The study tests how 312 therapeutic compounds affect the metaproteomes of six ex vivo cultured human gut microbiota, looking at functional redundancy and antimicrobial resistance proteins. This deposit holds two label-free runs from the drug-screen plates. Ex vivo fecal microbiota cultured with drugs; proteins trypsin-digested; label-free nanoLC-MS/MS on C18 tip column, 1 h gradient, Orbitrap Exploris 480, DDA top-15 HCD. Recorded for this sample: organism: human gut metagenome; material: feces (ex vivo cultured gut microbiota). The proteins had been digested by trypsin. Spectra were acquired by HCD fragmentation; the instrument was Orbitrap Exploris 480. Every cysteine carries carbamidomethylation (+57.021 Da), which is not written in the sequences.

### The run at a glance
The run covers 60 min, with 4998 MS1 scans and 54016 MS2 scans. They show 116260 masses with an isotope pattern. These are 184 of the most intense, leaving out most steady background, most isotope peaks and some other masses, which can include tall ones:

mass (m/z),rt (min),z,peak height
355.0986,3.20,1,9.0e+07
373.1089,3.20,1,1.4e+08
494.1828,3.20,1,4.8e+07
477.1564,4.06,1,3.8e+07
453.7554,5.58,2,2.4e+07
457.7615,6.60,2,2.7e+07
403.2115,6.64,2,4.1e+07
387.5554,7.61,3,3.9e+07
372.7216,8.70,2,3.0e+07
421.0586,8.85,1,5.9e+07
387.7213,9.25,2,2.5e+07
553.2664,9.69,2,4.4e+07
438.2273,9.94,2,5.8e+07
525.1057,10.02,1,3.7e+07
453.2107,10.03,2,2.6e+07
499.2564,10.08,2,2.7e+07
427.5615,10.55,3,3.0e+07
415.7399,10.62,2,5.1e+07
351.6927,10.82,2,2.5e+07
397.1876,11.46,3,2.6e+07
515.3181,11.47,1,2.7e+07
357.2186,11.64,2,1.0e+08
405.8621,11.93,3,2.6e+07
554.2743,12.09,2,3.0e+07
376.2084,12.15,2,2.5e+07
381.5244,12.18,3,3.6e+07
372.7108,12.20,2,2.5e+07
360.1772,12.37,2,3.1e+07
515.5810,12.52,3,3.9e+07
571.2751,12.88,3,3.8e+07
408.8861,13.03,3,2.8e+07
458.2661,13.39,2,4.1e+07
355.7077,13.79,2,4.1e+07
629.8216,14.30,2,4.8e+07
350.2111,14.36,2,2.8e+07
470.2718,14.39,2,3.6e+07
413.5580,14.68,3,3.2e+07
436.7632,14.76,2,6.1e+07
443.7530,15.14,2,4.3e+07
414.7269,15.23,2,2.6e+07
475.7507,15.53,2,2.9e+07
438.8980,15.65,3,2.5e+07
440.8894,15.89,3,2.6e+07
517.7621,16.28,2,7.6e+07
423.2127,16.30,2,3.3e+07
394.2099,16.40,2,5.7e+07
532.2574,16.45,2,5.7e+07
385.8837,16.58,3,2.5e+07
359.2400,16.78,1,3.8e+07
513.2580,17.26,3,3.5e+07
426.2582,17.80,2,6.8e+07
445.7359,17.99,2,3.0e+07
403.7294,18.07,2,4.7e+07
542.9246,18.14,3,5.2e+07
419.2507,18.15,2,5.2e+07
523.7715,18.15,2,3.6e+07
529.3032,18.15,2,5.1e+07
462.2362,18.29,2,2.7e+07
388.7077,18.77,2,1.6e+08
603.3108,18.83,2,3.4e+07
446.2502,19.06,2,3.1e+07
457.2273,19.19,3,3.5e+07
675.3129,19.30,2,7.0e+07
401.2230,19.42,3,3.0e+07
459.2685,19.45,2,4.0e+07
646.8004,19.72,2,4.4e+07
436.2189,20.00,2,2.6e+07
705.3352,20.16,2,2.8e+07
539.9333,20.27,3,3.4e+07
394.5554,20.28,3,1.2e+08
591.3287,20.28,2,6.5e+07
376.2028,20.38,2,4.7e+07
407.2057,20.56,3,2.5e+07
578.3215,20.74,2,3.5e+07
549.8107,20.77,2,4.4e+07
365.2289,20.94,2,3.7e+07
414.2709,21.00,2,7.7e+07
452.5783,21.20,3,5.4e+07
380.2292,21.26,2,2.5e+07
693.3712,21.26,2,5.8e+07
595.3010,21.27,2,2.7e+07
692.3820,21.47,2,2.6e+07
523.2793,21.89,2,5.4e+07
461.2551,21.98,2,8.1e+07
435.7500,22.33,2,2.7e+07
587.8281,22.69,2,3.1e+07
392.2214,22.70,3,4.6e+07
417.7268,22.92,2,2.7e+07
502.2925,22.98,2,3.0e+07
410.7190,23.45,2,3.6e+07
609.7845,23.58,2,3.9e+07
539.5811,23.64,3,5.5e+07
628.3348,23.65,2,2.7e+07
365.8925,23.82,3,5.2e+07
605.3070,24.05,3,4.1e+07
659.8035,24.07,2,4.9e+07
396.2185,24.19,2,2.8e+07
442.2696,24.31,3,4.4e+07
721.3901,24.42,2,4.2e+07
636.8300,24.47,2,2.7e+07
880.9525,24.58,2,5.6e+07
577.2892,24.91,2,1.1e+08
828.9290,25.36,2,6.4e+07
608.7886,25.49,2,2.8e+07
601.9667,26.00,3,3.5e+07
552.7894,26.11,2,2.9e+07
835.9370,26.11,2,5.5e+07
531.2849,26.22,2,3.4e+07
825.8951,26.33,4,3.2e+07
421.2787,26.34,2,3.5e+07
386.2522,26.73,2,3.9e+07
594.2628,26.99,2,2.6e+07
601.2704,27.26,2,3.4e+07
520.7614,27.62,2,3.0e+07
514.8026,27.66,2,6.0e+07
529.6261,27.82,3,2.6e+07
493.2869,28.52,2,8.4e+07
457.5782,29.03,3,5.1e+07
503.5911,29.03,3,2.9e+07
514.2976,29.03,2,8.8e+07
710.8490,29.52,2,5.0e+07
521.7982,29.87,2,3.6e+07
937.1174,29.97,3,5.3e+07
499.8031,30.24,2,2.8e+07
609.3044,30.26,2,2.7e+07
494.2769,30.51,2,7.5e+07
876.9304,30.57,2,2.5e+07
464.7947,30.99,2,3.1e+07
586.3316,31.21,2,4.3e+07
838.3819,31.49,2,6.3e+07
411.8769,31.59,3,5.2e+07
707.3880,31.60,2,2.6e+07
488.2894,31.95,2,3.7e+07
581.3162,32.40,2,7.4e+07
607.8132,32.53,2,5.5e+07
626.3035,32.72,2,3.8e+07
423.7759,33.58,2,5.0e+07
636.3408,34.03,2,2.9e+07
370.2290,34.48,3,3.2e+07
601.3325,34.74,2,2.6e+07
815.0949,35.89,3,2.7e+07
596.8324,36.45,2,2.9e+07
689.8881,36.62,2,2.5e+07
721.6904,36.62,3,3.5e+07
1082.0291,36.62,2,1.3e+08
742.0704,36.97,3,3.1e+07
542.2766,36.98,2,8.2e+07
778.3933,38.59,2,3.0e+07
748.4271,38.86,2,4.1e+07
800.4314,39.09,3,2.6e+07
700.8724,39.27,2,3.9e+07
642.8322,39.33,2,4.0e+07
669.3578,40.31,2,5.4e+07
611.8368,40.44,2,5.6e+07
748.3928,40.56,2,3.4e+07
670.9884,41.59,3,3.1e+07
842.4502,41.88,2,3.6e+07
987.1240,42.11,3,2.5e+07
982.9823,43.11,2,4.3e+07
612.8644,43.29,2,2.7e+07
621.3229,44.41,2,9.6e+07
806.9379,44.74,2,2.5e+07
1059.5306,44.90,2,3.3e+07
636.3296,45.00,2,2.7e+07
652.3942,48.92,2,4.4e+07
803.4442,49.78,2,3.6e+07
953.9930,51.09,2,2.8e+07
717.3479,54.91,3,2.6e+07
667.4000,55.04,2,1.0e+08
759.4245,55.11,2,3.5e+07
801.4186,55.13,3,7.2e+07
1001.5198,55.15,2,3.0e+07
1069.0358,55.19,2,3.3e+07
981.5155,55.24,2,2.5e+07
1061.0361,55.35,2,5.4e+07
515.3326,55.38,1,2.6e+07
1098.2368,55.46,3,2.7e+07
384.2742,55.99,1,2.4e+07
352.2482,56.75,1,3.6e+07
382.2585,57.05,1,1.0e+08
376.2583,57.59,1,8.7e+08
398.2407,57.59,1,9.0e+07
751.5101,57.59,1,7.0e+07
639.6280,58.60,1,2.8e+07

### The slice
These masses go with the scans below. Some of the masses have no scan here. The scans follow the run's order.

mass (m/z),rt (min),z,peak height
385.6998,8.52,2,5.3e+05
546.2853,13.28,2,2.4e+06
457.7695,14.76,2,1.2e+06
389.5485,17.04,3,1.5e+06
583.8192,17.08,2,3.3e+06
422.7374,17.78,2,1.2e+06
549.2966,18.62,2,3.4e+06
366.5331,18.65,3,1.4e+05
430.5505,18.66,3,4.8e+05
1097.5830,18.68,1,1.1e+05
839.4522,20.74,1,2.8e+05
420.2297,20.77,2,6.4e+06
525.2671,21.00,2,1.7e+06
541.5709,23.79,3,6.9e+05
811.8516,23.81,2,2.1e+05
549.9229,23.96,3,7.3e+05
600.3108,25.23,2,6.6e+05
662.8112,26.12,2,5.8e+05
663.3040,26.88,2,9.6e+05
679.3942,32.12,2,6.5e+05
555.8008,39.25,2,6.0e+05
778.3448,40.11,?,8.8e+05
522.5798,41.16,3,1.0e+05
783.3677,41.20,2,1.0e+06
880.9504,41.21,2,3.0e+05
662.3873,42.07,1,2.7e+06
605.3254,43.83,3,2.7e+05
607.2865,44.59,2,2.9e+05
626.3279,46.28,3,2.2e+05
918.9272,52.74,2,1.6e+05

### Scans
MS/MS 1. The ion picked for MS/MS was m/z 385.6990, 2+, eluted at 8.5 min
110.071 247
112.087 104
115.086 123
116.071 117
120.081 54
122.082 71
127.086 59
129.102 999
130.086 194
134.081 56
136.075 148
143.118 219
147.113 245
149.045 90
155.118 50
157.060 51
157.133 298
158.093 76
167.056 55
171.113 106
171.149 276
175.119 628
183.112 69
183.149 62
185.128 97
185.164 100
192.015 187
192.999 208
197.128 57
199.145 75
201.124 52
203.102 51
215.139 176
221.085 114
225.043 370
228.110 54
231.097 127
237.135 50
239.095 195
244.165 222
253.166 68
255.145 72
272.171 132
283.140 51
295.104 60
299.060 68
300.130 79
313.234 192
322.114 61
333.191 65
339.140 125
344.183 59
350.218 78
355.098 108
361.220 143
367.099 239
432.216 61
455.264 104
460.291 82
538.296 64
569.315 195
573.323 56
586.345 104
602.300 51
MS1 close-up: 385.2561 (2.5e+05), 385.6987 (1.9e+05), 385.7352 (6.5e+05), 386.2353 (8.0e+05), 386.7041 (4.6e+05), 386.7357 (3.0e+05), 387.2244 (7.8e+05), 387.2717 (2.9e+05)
Top hit: no reliable match

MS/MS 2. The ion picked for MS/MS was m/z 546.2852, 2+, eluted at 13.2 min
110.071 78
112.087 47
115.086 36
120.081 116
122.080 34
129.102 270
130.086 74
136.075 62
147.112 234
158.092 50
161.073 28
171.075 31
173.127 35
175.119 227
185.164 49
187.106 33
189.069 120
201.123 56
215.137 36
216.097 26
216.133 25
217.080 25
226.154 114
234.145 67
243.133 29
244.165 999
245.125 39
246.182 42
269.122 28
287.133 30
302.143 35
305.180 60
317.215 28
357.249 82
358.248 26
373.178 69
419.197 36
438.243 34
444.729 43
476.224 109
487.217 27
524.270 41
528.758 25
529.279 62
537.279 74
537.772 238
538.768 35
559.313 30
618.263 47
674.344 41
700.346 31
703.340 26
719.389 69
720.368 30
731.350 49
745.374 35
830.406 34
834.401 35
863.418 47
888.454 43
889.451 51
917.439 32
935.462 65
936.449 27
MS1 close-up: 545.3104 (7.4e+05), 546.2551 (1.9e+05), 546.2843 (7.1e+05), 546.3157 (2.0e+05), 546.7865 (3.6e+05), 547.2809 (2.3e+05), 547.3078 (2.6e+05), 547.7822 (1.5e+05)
Top hit: RTDNMIVSR 99%
Explained peaks: 175.119 = y1; 719.389 = y6; 834.401 = y7; 935.462 = y8; 373.178 = b3; 487.217 = b4; 618.263 = b5; 731.350 = b6; 830.406 = b7; 917.439 = b8; 158.092 = y1-NH3; 245.125 = y2-NH3; 889.451 = a8; 537.279 = p-H2O(2+); 537.772 = p-NH3(2+); 112.087 = imm R-NH3

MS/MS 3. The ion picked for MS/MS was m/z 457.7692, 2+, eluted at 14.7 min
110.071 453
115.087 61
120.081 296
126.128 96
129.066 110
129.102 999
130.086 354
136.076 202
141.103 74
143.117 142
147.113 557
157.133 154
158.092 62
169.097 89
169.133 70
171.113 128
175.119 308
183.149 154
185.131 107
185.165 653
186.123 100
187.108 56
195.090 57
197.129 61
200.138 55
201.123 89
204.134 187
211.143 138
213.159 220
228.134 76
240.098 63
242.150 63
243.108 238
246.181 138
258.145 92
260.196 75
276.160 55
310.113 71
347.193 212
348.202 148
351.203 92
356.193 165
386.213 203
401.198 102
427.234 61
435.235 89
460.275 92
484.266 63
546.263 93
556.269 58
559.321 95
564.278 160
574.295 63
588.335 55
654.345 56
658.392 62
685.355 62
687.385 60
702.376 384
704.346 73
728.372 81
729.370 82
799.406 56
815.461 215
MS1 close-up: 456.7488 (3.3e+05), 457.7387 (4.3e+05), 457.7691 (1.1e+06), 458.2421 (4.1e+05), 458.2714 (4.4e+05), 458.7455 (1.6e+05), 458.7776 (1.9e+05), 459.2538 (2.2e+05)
Top hit: VLNQIAEK 99%
Explained peaks: 147.113 = y1; 347.193 = y3; 460.275 = y4; 588.335 = y5; 702.376 = y6; 815.461 = y7; 213.159 = b2; 129.102 = y1-H2O; 130.086 = y1-NH3; 258.145 = y2-H2O; 685.355 = y6-NH3; 185.165 = a2; 356.193 = LNQ internal
Another precursor seems to contribute: LAGGIDPNR (2+, m/z 456.75): 175.119 = y1; 242.150 = b3; 386.213 = y3; 728.372 = y7; 799.406 = y8

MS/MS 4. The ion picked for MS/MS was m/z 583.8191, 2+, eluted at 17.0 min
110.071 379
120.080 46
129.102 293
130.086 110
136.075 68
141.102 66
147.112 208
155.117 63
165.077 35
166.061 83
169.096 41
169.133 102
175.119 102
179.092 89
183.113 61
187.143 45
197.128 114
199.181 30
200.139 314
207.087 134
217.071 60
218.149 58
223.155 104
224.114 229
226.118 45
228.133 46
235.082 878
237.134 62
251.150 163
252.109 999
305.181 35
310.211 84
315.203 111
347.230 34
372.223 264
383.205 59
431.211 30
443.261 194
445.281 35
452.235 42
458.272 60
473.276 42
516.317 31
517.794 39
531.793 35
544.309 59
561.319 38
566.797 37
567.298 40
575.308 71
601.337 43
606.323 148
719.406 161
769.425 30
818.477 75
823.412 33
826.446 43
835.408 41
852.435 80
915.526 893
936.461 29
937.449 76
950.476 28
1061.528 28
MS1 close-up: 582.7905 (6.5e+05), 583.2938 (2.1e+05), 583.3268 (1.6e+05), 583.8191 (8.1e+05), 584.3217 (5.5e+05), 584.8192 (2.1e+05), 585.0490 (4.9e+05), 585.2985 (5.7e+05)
Top hit: NHPVLYAGPAK 99%
Explained peaks: 147.112 = y1; 218.149 = y2; 315.203 = y3; 372.223 = y4; 443.261 = y5; 606.323 = y6; 719.406 = y7; 818.477 = y8; 915.526 = y9; 458.272 = y9(2+); 252.109 = b2; 561.319 = b5; 852.435 = b8; 129.102 = y1-H2O; 130.086 = y1-NH3; 200.139 = y2-H2O; 235.082 = b2-NH3; 835.408 = b8-NH3; 224.114 = a2; 575.308 = p-NH3(2+); 141.102 = PA-CO internal; 169.096 = PA internal; 169.133 = PV-CO internal; 197.128 = PV internal; 226.118 = AGP internal; 310.211 = PVL internal; 473.276 = PVLY internal; 544.309 = PVLYA internal; 601.337 = PVLYAG internal; 110.071 = imm H; 136.075 = imm Y

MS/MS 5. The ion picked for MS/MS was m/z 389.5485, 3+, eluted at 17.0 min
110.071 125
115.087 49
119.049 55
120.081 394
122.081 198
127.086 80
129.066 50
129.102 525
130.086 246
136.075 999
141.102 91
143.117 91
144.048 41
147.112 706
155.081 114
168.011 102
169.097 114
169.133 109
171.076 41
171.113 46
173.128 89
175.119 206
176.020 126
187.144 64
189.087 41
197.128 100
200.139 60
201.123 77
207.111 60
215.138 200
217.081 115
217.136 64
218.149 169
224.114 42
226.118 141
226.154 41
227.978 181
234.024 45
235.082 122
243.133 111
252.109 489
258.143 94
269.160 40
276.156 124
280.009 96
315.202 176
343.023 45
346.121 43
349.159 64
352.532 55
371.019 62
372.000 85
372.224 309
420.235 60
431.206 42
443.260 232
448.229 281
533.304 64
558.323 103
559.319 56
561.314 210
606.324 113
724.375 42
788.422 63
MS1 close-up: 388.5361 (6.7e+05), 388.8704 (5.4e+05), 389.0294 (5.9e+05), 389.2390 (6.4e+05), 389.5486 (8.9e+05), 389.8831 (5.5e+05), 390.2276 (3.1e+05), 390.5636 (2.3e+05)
The same neutral mass as scan 4, in a different charge state and at about the same time. Shared peaks include that scan's b2, b5, y1, y2, y3, y4, y5 and y6.
Top hit: NHPVLYAGPAK 99%
Explained peaks: 147.112 = y1; 218.149 = y2; 315.202 = y3; 372.224 = y4; 443.260 = y5; 606.324 = y6; 252.109 = b2; 349.159 = b3; 448.229 = b4; 561.314 = b5; 724.375 = b6; 129.102 = y1-H2O; 130.086 = y1-NH3; 200.139 = y2-H2O; 201.123 = y2-NH3; 235.082 = b2-NH3; 431.206 = b4-NH3; 224.114 = a2; 420.235 = a4; 127.086 = GP-CO internal; 129.066 = AG internal; 141.102 = PA-CO internal; 155.081 = GP internal; 169.097 = PA internal; 169.133 = PV-CO internal; 197.128 = PV internal; 226.118 = AGP internal; 110.071 = imm H; 136.075 = imm Y

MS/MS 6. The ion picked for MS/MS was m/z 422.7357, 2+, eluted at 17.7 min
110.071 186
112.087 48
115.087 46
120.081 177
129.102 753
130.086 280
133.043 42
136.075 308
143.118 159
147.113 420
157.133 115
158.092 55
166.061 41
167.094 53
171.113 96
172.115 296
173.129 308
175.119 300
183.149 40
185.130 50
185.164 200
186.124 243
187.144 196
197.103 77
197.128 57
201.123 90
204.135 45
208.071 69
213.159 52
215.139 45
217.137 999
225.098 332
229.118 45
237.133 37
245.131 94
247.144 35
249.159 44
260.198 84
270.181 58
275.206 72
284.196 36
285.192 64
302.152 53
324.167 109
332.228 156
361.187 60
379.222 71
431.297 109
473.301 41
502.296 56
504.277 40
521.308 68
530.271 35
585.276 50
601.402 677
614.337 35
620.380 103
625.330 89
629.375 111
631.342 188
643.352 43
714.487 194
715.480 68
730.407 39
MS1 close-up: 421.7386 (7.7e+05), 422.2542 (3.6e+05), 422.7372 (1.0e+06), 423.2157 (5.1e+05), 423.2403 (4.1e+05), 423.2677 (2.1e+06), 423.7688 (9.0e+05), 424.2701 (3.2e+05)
Top hit: SHVFNIK 98%
Explained peaks: 147.113 = y1; 260.198 = y2; 521.308 = y4; 620.380 = y5; 379.222 = y6(2+); 225.098 = b2; 324.167 = b3; 585.276 = b5; 129.102 = y1-H2O; 130.086 = y1-NH3; 504.277 = y4-NH3; 197.103 = a2; 361.187 = VFN internal; 110.071 = imm H; 120.081 = imm F

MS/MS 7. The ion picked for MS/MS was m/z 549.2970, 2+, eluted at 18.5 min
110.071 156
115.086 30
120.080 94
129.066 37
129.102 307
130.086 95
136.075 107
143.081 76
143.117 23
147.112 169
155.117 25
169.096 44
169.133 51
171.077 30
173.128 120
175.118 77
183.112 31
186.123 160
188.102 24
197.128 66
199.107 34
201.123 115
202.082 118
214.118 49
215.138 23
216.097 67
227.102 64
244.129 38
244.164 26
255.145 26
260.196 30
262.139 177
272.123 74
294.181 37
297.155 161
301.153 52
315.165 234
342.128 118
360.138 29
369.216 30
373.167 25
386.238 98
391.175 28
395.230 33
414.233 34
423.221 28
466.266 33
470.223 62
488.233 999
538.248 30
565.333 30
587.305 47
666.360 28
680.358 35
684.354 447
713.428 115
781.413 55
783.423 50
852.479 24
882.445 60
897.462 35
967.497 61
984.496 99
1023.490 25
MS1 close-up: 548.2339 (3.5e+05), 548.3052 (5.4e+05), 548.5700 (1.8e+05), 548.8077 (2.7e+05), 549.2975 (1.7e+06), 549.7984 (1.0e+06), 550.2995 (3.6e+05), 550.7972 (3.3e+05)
Top hit: ISNVPVPEDK 99%
Explained peaks: 147.112 = y1; 262.139 = y2; 488.233 = y4; 587.305 = y5; 684.354 = y6; 783.423 = y7; 897.462 = y8; 984.496 = y9; 201.123 = b2; 315.165 = b3; 414.233 = b4; 129.102 = y1-H2O; 130.086 = y1-NH3; 244.129 = y2-H2O; 373.167 = y3-H2O; 470.223 = y4-H2O; 183.112 = b2-H2O; 297.155 = b3-H2O; 173.128 = a2; 386.238 = a4; 169.133 = VP-CO internal; 186.123 = NV-CO internal; 197.128 = VP internal; 199.107 = PE-CO internal; 202.082 = SN internal; 214.118 = NV internal; 227.102 = PE internal; 294.181 = PVP internal; 342.128 = PED internal; 423.221 = PVPE internal; 538.248 = PVPED internal

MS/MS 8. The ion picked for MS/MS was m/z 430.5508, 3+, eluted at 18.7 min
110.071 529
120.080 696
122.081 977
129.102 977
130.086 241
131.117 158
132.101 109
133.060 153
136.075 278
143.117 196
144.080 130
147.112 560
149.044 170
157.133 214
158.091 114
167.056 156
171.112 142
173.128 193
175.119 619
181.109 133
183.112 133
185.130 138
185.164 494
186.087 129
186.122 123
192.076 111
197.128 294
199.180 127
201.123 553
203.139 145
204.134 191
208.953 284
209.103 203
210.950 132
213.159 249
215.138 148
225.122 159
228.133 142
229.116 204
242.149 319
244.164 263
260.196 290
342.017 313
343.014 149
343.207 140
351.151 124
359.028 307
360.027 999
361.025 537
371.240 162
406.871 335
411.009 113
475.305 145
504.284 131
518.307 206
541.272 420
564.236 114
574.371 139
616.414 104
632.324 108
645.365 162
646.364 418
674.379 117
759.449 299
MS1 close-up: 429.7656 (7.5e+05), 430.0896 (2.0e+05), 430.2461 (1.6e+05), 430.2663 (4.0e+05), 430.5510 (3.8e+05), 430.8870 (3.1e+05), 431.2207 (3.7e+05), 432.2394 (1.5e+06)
Top hit: AHYREDFPVR 60%
Explained peaks: 175.119 = y1; 371.240 = y3; 186.122 = y3(2+); 518.307 = y4; 541.272 = y8(2+); 406.871 = y9(3+); 209.103 = b2; 158.091 = y1-NH3; 181.109 = a2; 564.236 = YRED internal; 110.071 = imm H; 120.080 = imm F; 136.075 = imm Y

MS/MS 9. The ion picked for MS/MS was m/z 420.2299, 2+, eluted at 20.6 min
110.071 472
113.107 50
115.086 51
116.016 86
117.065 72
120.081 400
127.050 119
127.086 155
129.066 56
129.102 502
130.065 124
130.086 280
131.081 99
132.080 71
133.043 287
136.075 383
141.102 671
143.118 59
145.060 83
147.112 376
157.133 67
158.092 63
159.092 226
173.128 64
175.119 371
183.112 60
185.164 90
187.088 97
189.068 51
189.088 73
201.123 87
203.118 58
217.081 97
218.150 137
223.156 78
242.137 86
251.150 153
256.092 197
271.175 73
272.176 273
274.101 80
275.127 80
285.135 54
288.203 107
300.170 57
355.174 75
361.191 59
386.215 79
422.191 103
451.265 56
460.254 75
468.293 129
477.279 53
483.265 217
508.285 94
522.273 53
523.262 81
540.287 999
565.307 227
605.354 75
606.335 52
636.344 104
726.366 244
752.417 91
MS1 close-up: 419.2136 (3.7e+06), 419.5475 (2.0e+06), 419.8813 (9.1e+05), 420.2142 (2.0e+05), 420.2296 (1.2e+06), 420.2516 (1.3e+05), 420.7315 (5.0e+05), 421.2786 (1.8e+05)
Top hit: IWGPGPGR 98%
Explained peaks: 175.119 = y1; 386.215 = y4; 483.265 = y5; 242.137 = y5(2+); 540.287 = y6; 726.366 = y7; 300.170 = b2; 158.092 = y1-NH3; 523.262 = y6-NH3; 355.174 = y7-NH3(2+); 272.176 = a2; 159.092 = imm W
Another precursor seems to contribute: KTMVCAGGYIR (3+, m/z 419.21): 288.203 = y2; 361.191 = b3; 451.265 = y3; 460.254 = b4; 508.285 = y4; 565.307 = y5; 636.344 = y6

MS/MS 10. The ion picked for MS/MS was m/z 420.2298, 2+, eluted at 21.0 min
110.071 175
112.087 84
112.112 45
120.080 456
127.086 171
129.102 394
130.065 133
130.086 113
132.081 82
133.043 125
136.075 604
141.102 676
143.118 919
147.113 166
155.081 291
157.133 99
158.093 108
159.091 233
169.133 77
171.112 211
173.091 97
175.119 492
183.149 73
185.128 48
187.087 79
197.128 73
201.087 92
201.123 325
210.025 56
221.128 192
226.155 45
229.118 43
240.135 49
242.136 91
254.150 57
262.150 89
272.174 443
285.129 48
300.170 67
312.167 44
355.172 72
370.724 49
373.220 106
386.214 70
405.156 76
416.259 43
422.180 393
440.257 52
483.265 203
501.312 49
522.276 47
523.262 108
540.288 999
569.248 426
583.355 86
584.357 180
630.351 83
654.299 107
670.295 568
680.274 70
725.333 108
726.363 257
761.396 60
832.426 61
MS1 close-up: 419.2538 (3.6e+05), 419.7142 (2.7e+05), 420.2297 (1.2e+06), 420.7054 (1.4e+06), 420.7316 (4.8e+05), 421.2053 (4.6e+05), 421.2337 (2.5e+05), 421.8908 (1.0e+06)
The same precursor as scan 9 and at about the same time. The peaks in common include that scan's b2, y1, y4, y5, y5(2+), y6 and y7.
Top hit: IWGPGPGR 95%
Explained peaks: 175.119 = y1; 386.214 = y4; 483.265 = y5; 242.136 = y5(2+); 540.288 = y6; 726.363 = y7; 300.170 = b2; 158.093 = y1-NH3; 312.167 = y3-NH3; 523.262 = y6-NH3; 355.172 = y7-NH3(2+); 272.174 = a2; 112.087 = imm R-NH3; 159.091 = imm W
Another precursor seems to contribute: DIAEAMETKPR (3+, m/z 420.88): 229.118 = b2; 501.312 = y4; 630.351 = y5; 761.396 = y6; 832.426 = y7

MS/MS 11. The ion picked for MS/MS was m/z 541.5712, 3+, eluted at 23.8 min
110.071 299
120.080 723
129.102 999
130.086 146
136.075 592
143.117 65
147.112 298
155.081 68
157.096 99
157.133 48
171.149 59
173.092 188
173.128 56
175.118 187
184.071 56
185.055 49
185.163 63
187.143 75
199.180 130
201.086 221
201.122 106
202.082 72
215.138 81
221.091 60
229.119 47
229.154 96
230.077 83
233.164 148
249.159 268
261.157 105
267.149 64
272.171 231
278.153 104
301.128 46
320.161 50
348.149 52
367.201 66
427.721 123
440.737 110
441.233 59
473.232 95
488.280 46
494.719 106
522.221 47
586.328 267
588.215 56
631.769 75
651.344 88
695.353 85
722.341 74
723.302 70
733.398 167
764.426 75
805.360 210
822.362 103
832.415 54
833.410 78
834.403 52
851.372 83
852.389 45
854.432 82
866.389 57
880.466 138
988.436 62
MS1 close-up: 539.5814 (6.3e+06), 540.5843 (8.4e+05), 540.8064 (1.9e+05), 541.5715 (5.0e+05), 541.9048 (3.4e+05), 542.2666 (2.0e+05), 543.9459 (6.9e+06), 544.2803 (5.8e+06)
Top hit: NDIEYHESIDEMK 99%
Explained peaks: 147.112 = y1; 278.153 = y2; 522.221 = y4; 722.341 = y6; 851.372 = y7; 988.436 = y8; 494.719 = y8(2+); 230.077 = b2; 129.102 = y1-H2O; 130.086 = y1-NH3; 631.769 = y10-H2O(2+); 202.082 = a2; 110.071 = imm H; 136.075 = imm Y

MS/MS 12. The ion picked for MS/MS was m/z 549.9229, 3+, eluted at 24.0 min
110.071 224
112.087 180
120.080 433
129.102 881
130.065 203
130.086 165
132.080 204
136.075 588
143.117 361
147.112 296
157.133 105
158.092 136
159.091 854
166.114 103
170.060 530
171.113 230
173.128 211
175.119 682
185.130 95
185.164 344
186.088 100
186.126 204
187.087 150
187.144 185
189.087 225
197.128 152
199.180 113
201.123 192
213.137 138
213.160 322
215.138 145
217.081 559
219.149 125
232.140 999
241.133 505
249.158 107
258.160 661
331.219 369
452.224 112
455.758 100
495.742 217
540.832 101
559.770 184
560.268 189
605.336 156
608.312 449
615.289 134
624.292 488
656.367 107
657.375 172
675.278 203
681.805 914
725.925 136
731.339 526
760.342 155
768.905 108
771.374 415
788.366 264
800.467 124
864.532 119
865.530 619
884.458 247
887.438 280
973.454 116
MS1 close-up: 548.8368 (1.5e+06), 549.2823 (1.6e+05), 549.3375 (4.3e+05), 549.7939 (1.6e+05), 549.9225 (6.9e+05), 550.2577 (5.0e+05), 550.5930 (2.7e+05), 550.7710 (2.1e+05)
Top hit: WVDEQGGVAEMDRR 99%
Explained peaks: 175.119 = y1; 331.219 = y2; 166.114 = y2(2+); 495.742 = y9(2+); 559.770 = y10(2+); 624.292 = y11(2+); 681.805 = y12(2+); 731.339 = y13(2+); 158.092 = y1-NH3; 760.342 = y6-NH3; 973.454 = y9-NH3; 615.289 = y11-H2O(2+); 258.160 = a2; 112.087 = imm R-NH3; 159.091 = imm W; 560.268 = y10(2+)+i

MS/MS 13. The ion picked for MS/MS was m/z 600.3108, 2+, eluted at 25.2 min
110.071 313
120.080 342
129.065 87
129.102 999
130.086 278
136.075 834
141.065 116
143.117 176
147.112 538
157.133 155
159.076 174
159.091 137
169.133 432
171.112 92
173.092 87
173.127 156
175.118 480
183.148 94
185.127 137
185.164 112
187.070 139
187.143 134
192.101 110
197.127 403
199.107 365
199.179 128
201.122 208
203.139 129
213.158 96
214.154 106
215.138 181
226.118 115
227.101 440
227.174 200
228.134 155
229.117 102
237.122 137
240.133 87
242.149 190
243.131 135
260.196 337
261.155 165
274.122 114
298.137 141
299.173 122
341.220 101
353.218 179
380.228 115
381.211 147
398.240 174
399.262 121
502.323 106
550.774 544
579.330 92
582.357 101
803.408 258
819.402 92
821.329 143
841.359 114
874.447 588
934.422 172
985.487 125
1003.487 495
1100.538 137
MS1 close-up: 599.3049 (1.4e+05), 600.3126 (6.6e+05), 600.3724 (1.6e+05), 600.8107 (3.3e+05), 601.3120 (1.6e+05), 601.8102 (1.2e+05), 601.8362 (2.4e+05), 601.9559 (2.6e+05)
Top hit: VPEAGEDLELK 99%
Explained peaks: 147.112 = y1; 260.196 = y2; 502.323 = y4; 803.408 = y7; 874.447 = y8; 1003.487 = y9; 1100.538 = y10; 550.774 = y10(2+); 197.127 = b2; 129.102 = y1-H2O; 130.086 = y1-NH3; 169.133 = a2; 298.137 = PEA internal

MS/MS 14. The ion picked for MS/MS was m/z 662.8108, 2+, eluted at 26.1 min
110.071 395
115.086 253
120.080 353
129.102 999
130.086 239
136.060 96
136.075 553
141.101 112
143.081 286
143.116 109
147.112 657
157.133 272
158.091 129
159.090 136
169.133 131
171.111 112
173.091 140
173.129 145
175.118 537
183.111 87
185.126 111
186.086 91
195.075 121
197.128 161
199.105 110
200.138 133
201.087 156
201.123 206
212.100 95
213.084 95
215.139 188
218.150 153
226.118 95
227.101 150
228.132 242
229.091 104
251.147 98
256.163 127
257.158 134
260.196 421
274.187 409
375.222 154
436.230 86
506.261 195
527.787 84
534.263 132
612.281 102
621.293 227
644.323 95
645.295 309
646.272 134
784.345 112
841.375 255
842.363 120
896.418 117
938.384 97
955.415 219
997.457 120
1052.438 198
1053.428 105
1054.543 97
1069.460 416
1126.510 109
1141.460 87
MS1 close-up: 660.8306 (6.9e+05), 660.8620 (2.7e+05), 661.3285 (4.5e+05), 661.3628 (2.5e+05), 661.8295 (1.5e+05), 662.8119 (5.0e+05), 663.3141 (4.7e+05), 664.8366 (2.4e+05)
Top hit: AAINNGYDMDIK 99%
Explained peaks: 147.112 = y1; 260.196 = y2; 375.222 = y3; 506.261 = y4; 621.293 = y5; 784.345 = y6; 841.375 = y7; 955.415 = y8; 1069.460 = y9; 143.081 = b2; 256.163 = b3; 129.102 = y1-H2O; 130.086 = y1-NH3; 938.384 = y8-NH3; 1052.438 = y9-NH3; 115.086 = a2; 136.075 = imm Y

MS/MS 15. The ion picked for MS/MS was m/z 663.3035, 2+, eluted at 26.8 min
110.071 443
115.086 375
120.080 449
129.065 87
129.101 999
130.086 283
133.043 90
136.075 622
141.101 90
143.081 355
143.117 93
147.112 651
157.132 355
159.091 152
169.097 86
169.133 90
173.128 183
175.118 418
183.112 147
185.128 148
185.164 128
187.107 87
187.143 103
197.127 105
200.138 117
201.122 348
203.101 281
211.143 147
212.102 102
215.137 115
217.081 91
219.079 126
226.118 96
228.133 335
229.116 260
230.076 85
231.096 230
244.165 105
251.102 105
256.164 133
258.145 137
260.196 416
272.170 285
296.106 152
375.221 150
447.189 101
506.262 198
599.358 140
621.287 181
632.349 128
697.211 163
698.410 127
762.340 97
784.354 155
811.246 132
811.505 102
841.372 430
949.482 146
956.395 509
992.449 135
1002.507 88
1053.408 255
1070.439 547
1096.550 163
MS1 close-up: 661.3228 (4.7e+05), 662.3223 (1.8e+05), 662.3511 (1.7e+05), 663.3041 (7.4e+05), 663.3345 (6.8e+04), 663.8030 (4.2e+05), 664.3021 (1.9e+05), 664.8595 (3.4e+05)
Against scan 14, this peptide measures about 0.99 Da heavier. Shared peaks include that scan's b3, y1, y2, y3, y4, y5, y6 and y7. Moved by the same mass: that scan's y8 to 956.395, y9 to 1070.439.
Top hit: AAINN[Deamidated]GYDMDIK 99%
Explained peaks: 147.112 = y1; 260.196 = y2; 375.221 = y3; 506.262 = y4; 621.287 = y5; 784.354 = y6; 841.372 = y7; 956.395 = y8; 1070.439 = y9; 143.081 = b2; 256.164 = b3; 129.101 = y1-H2O; 130.086 = y1-NH3; 1053.408 = y9-NH3; 115.086 = a2; 136.075 = imm Y

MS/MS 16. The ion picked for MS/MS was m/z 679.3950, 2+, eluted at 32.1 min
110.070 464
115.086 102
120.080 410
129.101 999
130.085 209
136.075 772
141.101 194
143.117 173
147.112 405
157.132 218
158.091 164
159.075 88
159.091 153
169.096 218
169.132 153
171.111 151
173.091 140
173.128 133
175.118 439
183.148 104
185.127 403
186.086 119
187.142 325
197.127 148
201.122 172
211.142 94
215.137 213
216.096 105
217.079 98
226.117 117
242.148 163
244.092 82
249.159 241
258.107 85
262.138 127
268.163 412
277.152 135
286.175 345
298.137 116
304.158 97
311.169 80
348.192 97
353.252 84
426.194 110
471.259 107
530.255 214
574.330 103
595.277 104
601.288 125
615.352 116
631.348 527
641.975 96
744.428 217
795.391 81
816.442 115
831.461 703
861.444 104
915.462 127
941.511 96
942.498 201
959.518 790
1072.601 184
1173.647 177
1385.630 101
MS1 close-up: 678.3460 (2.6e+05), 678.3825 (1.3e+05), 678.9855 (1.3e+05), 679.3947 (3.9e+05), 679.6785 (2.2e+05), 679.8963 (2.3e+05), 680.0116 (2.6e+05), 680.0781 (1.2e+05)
Top hit: IATIQSLGGTGALR 99%
Explained peaks: 175.118 = y1; 574.330 = y6; 631.348 = y7; 744.428 = y8; 831.461 = y9; 959.518 = y10; 1072.601 = y11; 1173.647 = y12; 185.127 = b2; 286.175 = b3; 158.091 = y1-NH3; 941.511 = y10-H2O; 942.498 = y10-NH3; 471.259 = y10-H2O(2+); 268.163 = b3-H2O; 157.132 = a2; 216.096 = GGT internal; 242.148 = GAL internal

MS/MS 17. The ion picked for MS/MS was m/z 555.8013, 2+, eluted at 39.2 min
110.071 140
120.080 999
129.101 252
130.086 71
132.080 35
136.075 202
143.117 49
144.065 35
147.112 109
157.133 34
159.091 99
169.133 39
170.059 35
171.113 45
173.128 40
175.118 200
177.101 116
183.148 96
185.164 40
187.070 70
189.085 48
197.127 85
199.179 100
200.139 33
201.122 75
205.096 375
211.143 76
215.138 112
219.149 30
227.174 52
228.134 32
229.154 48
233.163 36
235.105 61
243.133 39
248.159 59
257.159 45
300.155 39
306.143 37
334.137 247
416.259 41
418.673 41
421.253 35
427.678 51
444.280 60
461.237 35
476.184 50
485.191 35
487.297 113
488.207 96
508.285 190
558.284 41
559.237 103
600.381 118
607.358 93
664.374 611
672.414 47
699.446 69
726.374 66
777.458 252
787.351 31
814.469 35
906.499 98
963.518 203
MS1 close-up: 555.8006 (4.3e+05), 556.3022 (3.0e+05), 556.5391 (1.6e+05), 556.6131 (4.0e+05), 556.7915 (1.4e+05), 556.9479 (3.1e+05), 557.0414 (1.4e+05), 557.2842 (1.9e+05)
Top hit: FGELGVSFVR 99%
Explained peaks: 175.118 = y1; 421.253 = y3; 508.285 = y4; 607.358 = y5; 664.374 = y6; 777.458 = y7; 906.499 = y8; 963.518 = y9; 205.096 = b2; 334.137 = b3; 257.159 = y2-NH3; 177.101 = a2; 306.143 = a3; 143.117 = LG-CO internal; 171.113 = LG internal; 187.070 = GE internal; 215.138 = EL-CO internal; 235.105 = SF internal; 243.133 = EL internal; 300.155 = GEL internal; 120.080 = imm F

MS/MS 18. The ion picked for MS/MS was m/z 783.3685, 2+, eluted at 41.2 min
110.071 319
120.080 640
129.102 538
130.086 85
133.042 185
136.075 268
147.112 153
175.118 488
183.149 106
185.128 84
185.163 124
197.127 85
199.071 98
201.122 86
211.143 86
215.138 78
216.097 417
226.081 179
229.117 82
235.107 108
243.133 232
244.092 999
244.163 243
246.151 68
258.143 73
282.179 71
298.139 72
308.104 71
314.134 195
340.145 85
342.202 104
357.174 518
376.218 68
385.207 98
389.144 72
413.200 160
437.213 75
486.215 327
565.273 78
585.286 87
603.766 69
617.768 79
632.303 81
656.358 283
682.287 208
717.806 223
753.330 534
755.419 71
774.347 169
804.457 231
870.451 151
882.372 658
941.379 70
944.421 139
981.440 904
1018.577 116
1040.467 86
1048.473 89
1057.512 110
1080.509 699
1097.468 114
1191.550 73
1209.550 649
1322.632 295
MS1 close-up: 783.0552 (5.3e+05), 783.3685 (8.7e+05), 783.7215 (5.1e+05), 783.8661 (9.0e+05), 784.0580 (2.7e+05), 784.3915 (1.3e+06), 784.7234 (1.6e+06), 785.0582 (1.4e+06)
Top hit: NELEVVEGMQFDR 99%
Explained peaks: 175.118 = y1; 437.213 = y3; 565.273 = y4; 753.330 = y6; 882.372 = y7; 981.440 = y8; 1080.509 = y9; 1209.550 = y10; 1322.632 = y11; 244.092 = b2; 357.174 = b3; 486.215 = b4; 585.286 = b5; 1191.550 = y10-H2O; 226.081 = b2-H2O; 340.145 = b3-NH3; 216.097 = a2; 201.122 = EV-CO internal; 215.138 = EL-CO internal; 229.117 = EV internal; 243.133 = EL internal; 342.202 = LEV internal; 385.207 = VVEG internal; 120.080 = imm F

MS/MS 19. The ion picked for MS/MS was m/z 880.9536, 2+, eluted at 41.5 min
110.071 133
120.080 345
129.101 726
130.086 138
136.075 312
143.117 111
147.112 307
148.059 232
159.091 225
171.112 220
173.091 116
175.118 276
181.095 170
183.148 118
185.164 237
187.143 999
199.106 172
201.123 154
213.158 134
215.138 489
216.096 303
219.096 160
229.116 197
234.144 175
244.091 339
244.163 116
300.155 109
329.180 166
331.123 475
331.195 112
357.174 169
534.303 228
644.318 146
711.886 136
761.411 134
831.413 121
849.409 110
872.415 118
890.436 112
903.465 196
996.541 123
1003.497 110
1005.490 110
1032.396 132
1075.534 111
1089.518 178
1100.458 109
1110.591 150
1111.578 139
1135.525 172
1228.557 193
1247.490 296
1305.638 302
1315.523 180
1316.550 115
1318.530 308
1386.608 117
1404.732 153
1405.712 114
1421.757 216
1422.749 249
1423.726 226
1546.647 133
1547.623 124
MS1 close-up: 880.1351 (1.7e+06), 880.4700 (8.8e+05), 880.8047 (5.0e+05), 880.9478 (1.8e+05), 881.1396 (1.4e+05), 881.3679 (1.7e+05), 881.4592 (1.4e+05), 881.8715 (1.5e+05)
Top hit: GADLVGINM[Oxidation]EGPFISPK 90%
Explained peaks: 147.112 = y1; 244.163 = y2; 331.195 = y3; 1135.525 = y10; 1305.638 = y12; 244.091 = b3; 357.174 = b4; 129.101 = y1-H2O; 130.086 = y1-NH3; 644.318 = y12-H2O(2+); 216.096 = a3; 329.180 = a4; 300.155 = ADL internal; 120.080 = imm F

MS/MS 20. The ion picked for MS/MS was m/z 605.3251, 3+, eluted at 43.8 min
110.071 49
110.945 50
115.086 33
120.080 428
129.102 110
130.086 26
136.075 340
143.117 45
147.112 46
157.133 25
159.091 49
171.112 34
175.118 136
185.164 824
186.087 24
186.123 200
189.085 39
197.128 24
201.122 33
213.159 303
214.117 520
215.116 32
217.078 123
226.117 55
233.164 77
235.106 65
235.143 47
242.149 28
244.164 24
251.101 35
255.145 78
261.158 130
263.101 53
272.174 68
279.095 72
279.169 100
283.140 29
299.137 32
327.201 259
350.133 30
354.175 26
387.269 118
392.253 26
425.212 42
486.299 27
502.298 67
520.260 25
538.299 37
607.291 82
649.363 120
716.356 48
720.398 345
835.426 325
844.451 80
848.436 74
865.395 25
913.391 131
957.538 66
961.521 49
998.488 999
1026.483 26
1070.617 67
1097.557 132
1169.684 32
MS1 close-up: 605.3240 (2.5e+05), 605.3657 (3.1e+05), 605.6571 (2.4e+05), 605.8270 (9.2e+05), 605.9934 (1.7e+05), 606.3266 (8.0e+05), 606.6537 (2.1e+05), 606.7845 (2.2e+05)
Top hit: TDVPQGAAILGAISGAHHV 85%
Explained peaks: 255.145 = y2; 520.260 = y5; 607.291 = y6; 848.436 = y9; 961.521 = y10; 217.078 = b2; 835.426 = b9-H2O; 189.085 = a2; 110.071 = imm H

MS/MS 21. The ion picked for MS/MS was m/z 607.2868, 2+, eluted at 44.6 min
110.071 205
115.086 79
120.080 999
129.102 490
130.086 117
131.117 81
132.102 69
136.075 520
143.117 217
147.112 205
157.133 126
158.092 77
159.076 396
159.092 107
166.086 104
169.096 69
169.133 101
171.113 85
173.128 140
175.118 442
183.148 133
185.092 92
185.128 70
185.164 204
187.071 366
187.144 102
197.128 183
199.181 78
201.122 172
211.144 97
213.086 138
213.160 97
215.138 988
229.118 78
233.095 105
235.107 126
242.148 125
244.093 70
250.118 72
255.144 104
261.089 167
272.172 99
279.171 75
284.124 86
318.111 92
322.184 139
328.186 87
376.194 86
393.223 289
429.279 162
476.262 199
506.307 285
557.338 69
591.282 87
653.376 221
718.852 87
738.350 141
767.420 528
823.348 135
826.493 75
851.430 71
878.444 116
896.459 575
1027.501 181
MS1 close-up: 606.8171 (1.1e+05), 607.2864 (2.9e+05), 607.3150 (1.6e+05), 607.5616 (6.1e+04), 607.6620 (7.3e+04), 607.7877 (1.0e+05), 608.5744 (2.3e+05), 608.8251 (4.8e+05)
Top hit: DAMENFIAFR 99%
Explained peaks: 175.118 = y1; 322.184 = y2; 393.223 = y3; 506.307 = y4; 653.376 = y5; 767.420 = y6; 896.459 = y7; 1027.501 = y8; 187.071 = b2; 318.111 = b3; 158.092 = y1-NH3; 376.194 = y3-NH3; 878.444 = y7-H2O; 159.076 = a2; 120.080 = imm F

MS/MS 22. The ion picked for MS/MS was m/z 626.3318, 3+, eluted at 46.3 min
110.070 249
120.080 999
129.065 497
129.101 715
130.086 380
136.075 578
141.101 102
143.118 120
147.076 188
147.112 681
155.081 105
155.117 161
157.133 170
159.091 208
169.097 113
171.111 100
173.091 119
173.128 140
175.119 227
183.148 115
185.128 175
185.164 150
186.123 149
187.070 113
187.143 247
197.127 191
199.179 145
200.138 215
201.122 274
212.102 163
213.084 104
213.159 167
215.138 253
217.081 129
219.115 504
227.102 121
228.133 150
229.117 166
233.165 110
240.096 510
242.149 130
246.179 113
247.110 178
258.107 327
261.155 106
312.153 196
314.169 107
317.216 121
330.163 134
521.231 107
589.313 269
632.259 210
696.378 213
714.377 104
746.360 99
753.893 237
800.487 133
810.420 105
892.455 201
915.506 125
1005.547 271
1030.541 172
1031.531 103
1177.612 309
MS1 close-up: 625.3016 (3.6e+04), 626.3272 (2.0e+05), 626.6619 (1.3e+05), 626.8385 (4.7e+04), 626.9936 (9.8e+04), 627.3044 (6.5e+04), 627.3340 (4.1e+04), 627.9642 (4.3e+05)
Top hit: EQIDTLFDDVRIDAVK 90%
Explained peaks: 147.112 = y1; 246.179 = y2; 317.216 = y3; 800.487 = y7; 915.506 = y8; 1030.541 = y9; 1177.612 = y10; 589.313 = y10(2+); 696.378 = y12(2+); 753.893 = y13(2+); 810.420 = y14(2+); 258.107 = b2; 129.101 = y1-H2O; 130.086 = y1-NH3; 240.096 = b2-H2O; 312.153 = IDT-H2O internal; 330.163 = IDT internal; 120.080 = imm F

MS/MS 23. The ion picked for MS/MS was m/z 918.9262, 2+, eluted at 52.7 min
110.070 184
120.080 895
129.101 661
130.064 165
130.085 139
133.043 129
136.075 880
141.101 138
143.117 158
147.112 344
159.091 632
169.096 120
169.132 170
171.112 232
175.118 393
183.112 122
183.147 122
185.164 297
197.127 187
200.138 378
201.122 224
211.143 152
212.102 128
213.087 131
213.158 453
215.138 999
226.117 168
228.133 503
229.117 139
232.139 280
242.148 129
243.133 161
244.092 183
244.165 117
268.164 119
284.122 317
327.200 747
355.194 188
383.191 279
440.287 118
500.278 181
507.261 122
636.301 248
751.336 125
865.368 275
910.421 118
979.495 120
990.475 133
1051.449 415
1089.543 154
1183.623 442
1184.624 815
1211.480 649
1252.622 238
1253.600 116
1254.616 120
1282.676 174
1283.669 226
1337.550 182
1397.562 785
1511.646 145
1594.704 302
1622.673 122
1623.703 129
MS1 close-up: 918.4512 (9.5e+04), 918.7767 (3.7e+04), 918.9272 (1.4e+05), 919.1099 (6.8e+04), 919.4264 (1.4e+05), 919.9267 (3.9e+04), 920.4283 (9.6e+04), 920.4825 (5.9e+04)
Top hit: VLNIWCWNDEFQGR 99%
Explained peaks: 175.118 = y1; 232.139 = y2; 507.261 = y4; 636.301 = y5; 751.336 = y6; 865.368 = y7; 1051.449 = y8; 1211.480 = y9; 1397.562 = y10; 213.158 = b2; 327.200 = b3; 440.287 = b4; 185.164 = a2; 910.421 = p-NH3(2+); 120.080 = imm F; 133.043 = imm C(cam); 159.091 = imm W

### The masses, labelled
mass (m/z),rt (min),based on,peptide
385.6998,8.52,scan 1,unknown
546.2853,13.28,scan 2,RTDNMIVSR
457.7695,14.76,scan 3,VLNQIAEK
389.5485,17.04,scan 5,NHPVLYAGPAK
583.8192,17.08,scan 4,NHPVLYAGPAK
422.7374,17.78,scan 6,SHVFNIK
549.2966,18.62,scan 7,ISNVPVPEDK
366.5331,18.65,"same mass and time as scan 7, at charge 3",ISNVPVPEDK
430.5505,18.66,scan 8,AHYREDFPVR (uncertain)
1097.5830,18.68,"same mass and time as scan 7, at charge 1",ISNVPVPEDK
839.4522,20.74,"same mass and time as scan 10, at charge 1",IWGPGPGR
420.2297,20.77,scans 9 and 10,IWGPGPGR
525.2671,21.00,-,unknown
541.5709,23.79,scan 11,NDIEYHESIDEMK
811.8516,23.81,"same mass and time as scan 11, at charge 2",NDIEYHESIDEMK
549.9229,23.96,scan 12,WVDEQGGVAEMDRR
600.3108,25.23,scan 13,VPEAGEDLELK
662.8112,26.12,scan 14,AAINNGYDMDIK
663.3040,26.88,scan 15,AAINN[Deamidated]GYDMDIK
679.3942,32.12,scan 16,IATIQSLGGTGALR
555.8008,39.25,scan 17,FGELGVSFVR
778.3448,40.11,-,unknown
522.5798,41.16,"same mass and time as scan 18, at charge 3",NELEVVEGMQFDR
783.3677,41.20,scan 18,NELEVVEGMQFDR
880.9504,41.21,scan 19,GADLVGINM[Oxidation]EGPFISPK
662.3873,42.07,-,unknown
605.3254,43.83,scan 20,TDVPQGAAILGAISGAHHV
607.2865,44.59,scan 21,DAMENFIAFR
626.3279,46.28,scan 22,EQIDTLFDDVRIDAVK
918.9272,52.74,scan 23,VLNIWCWNDEFQGR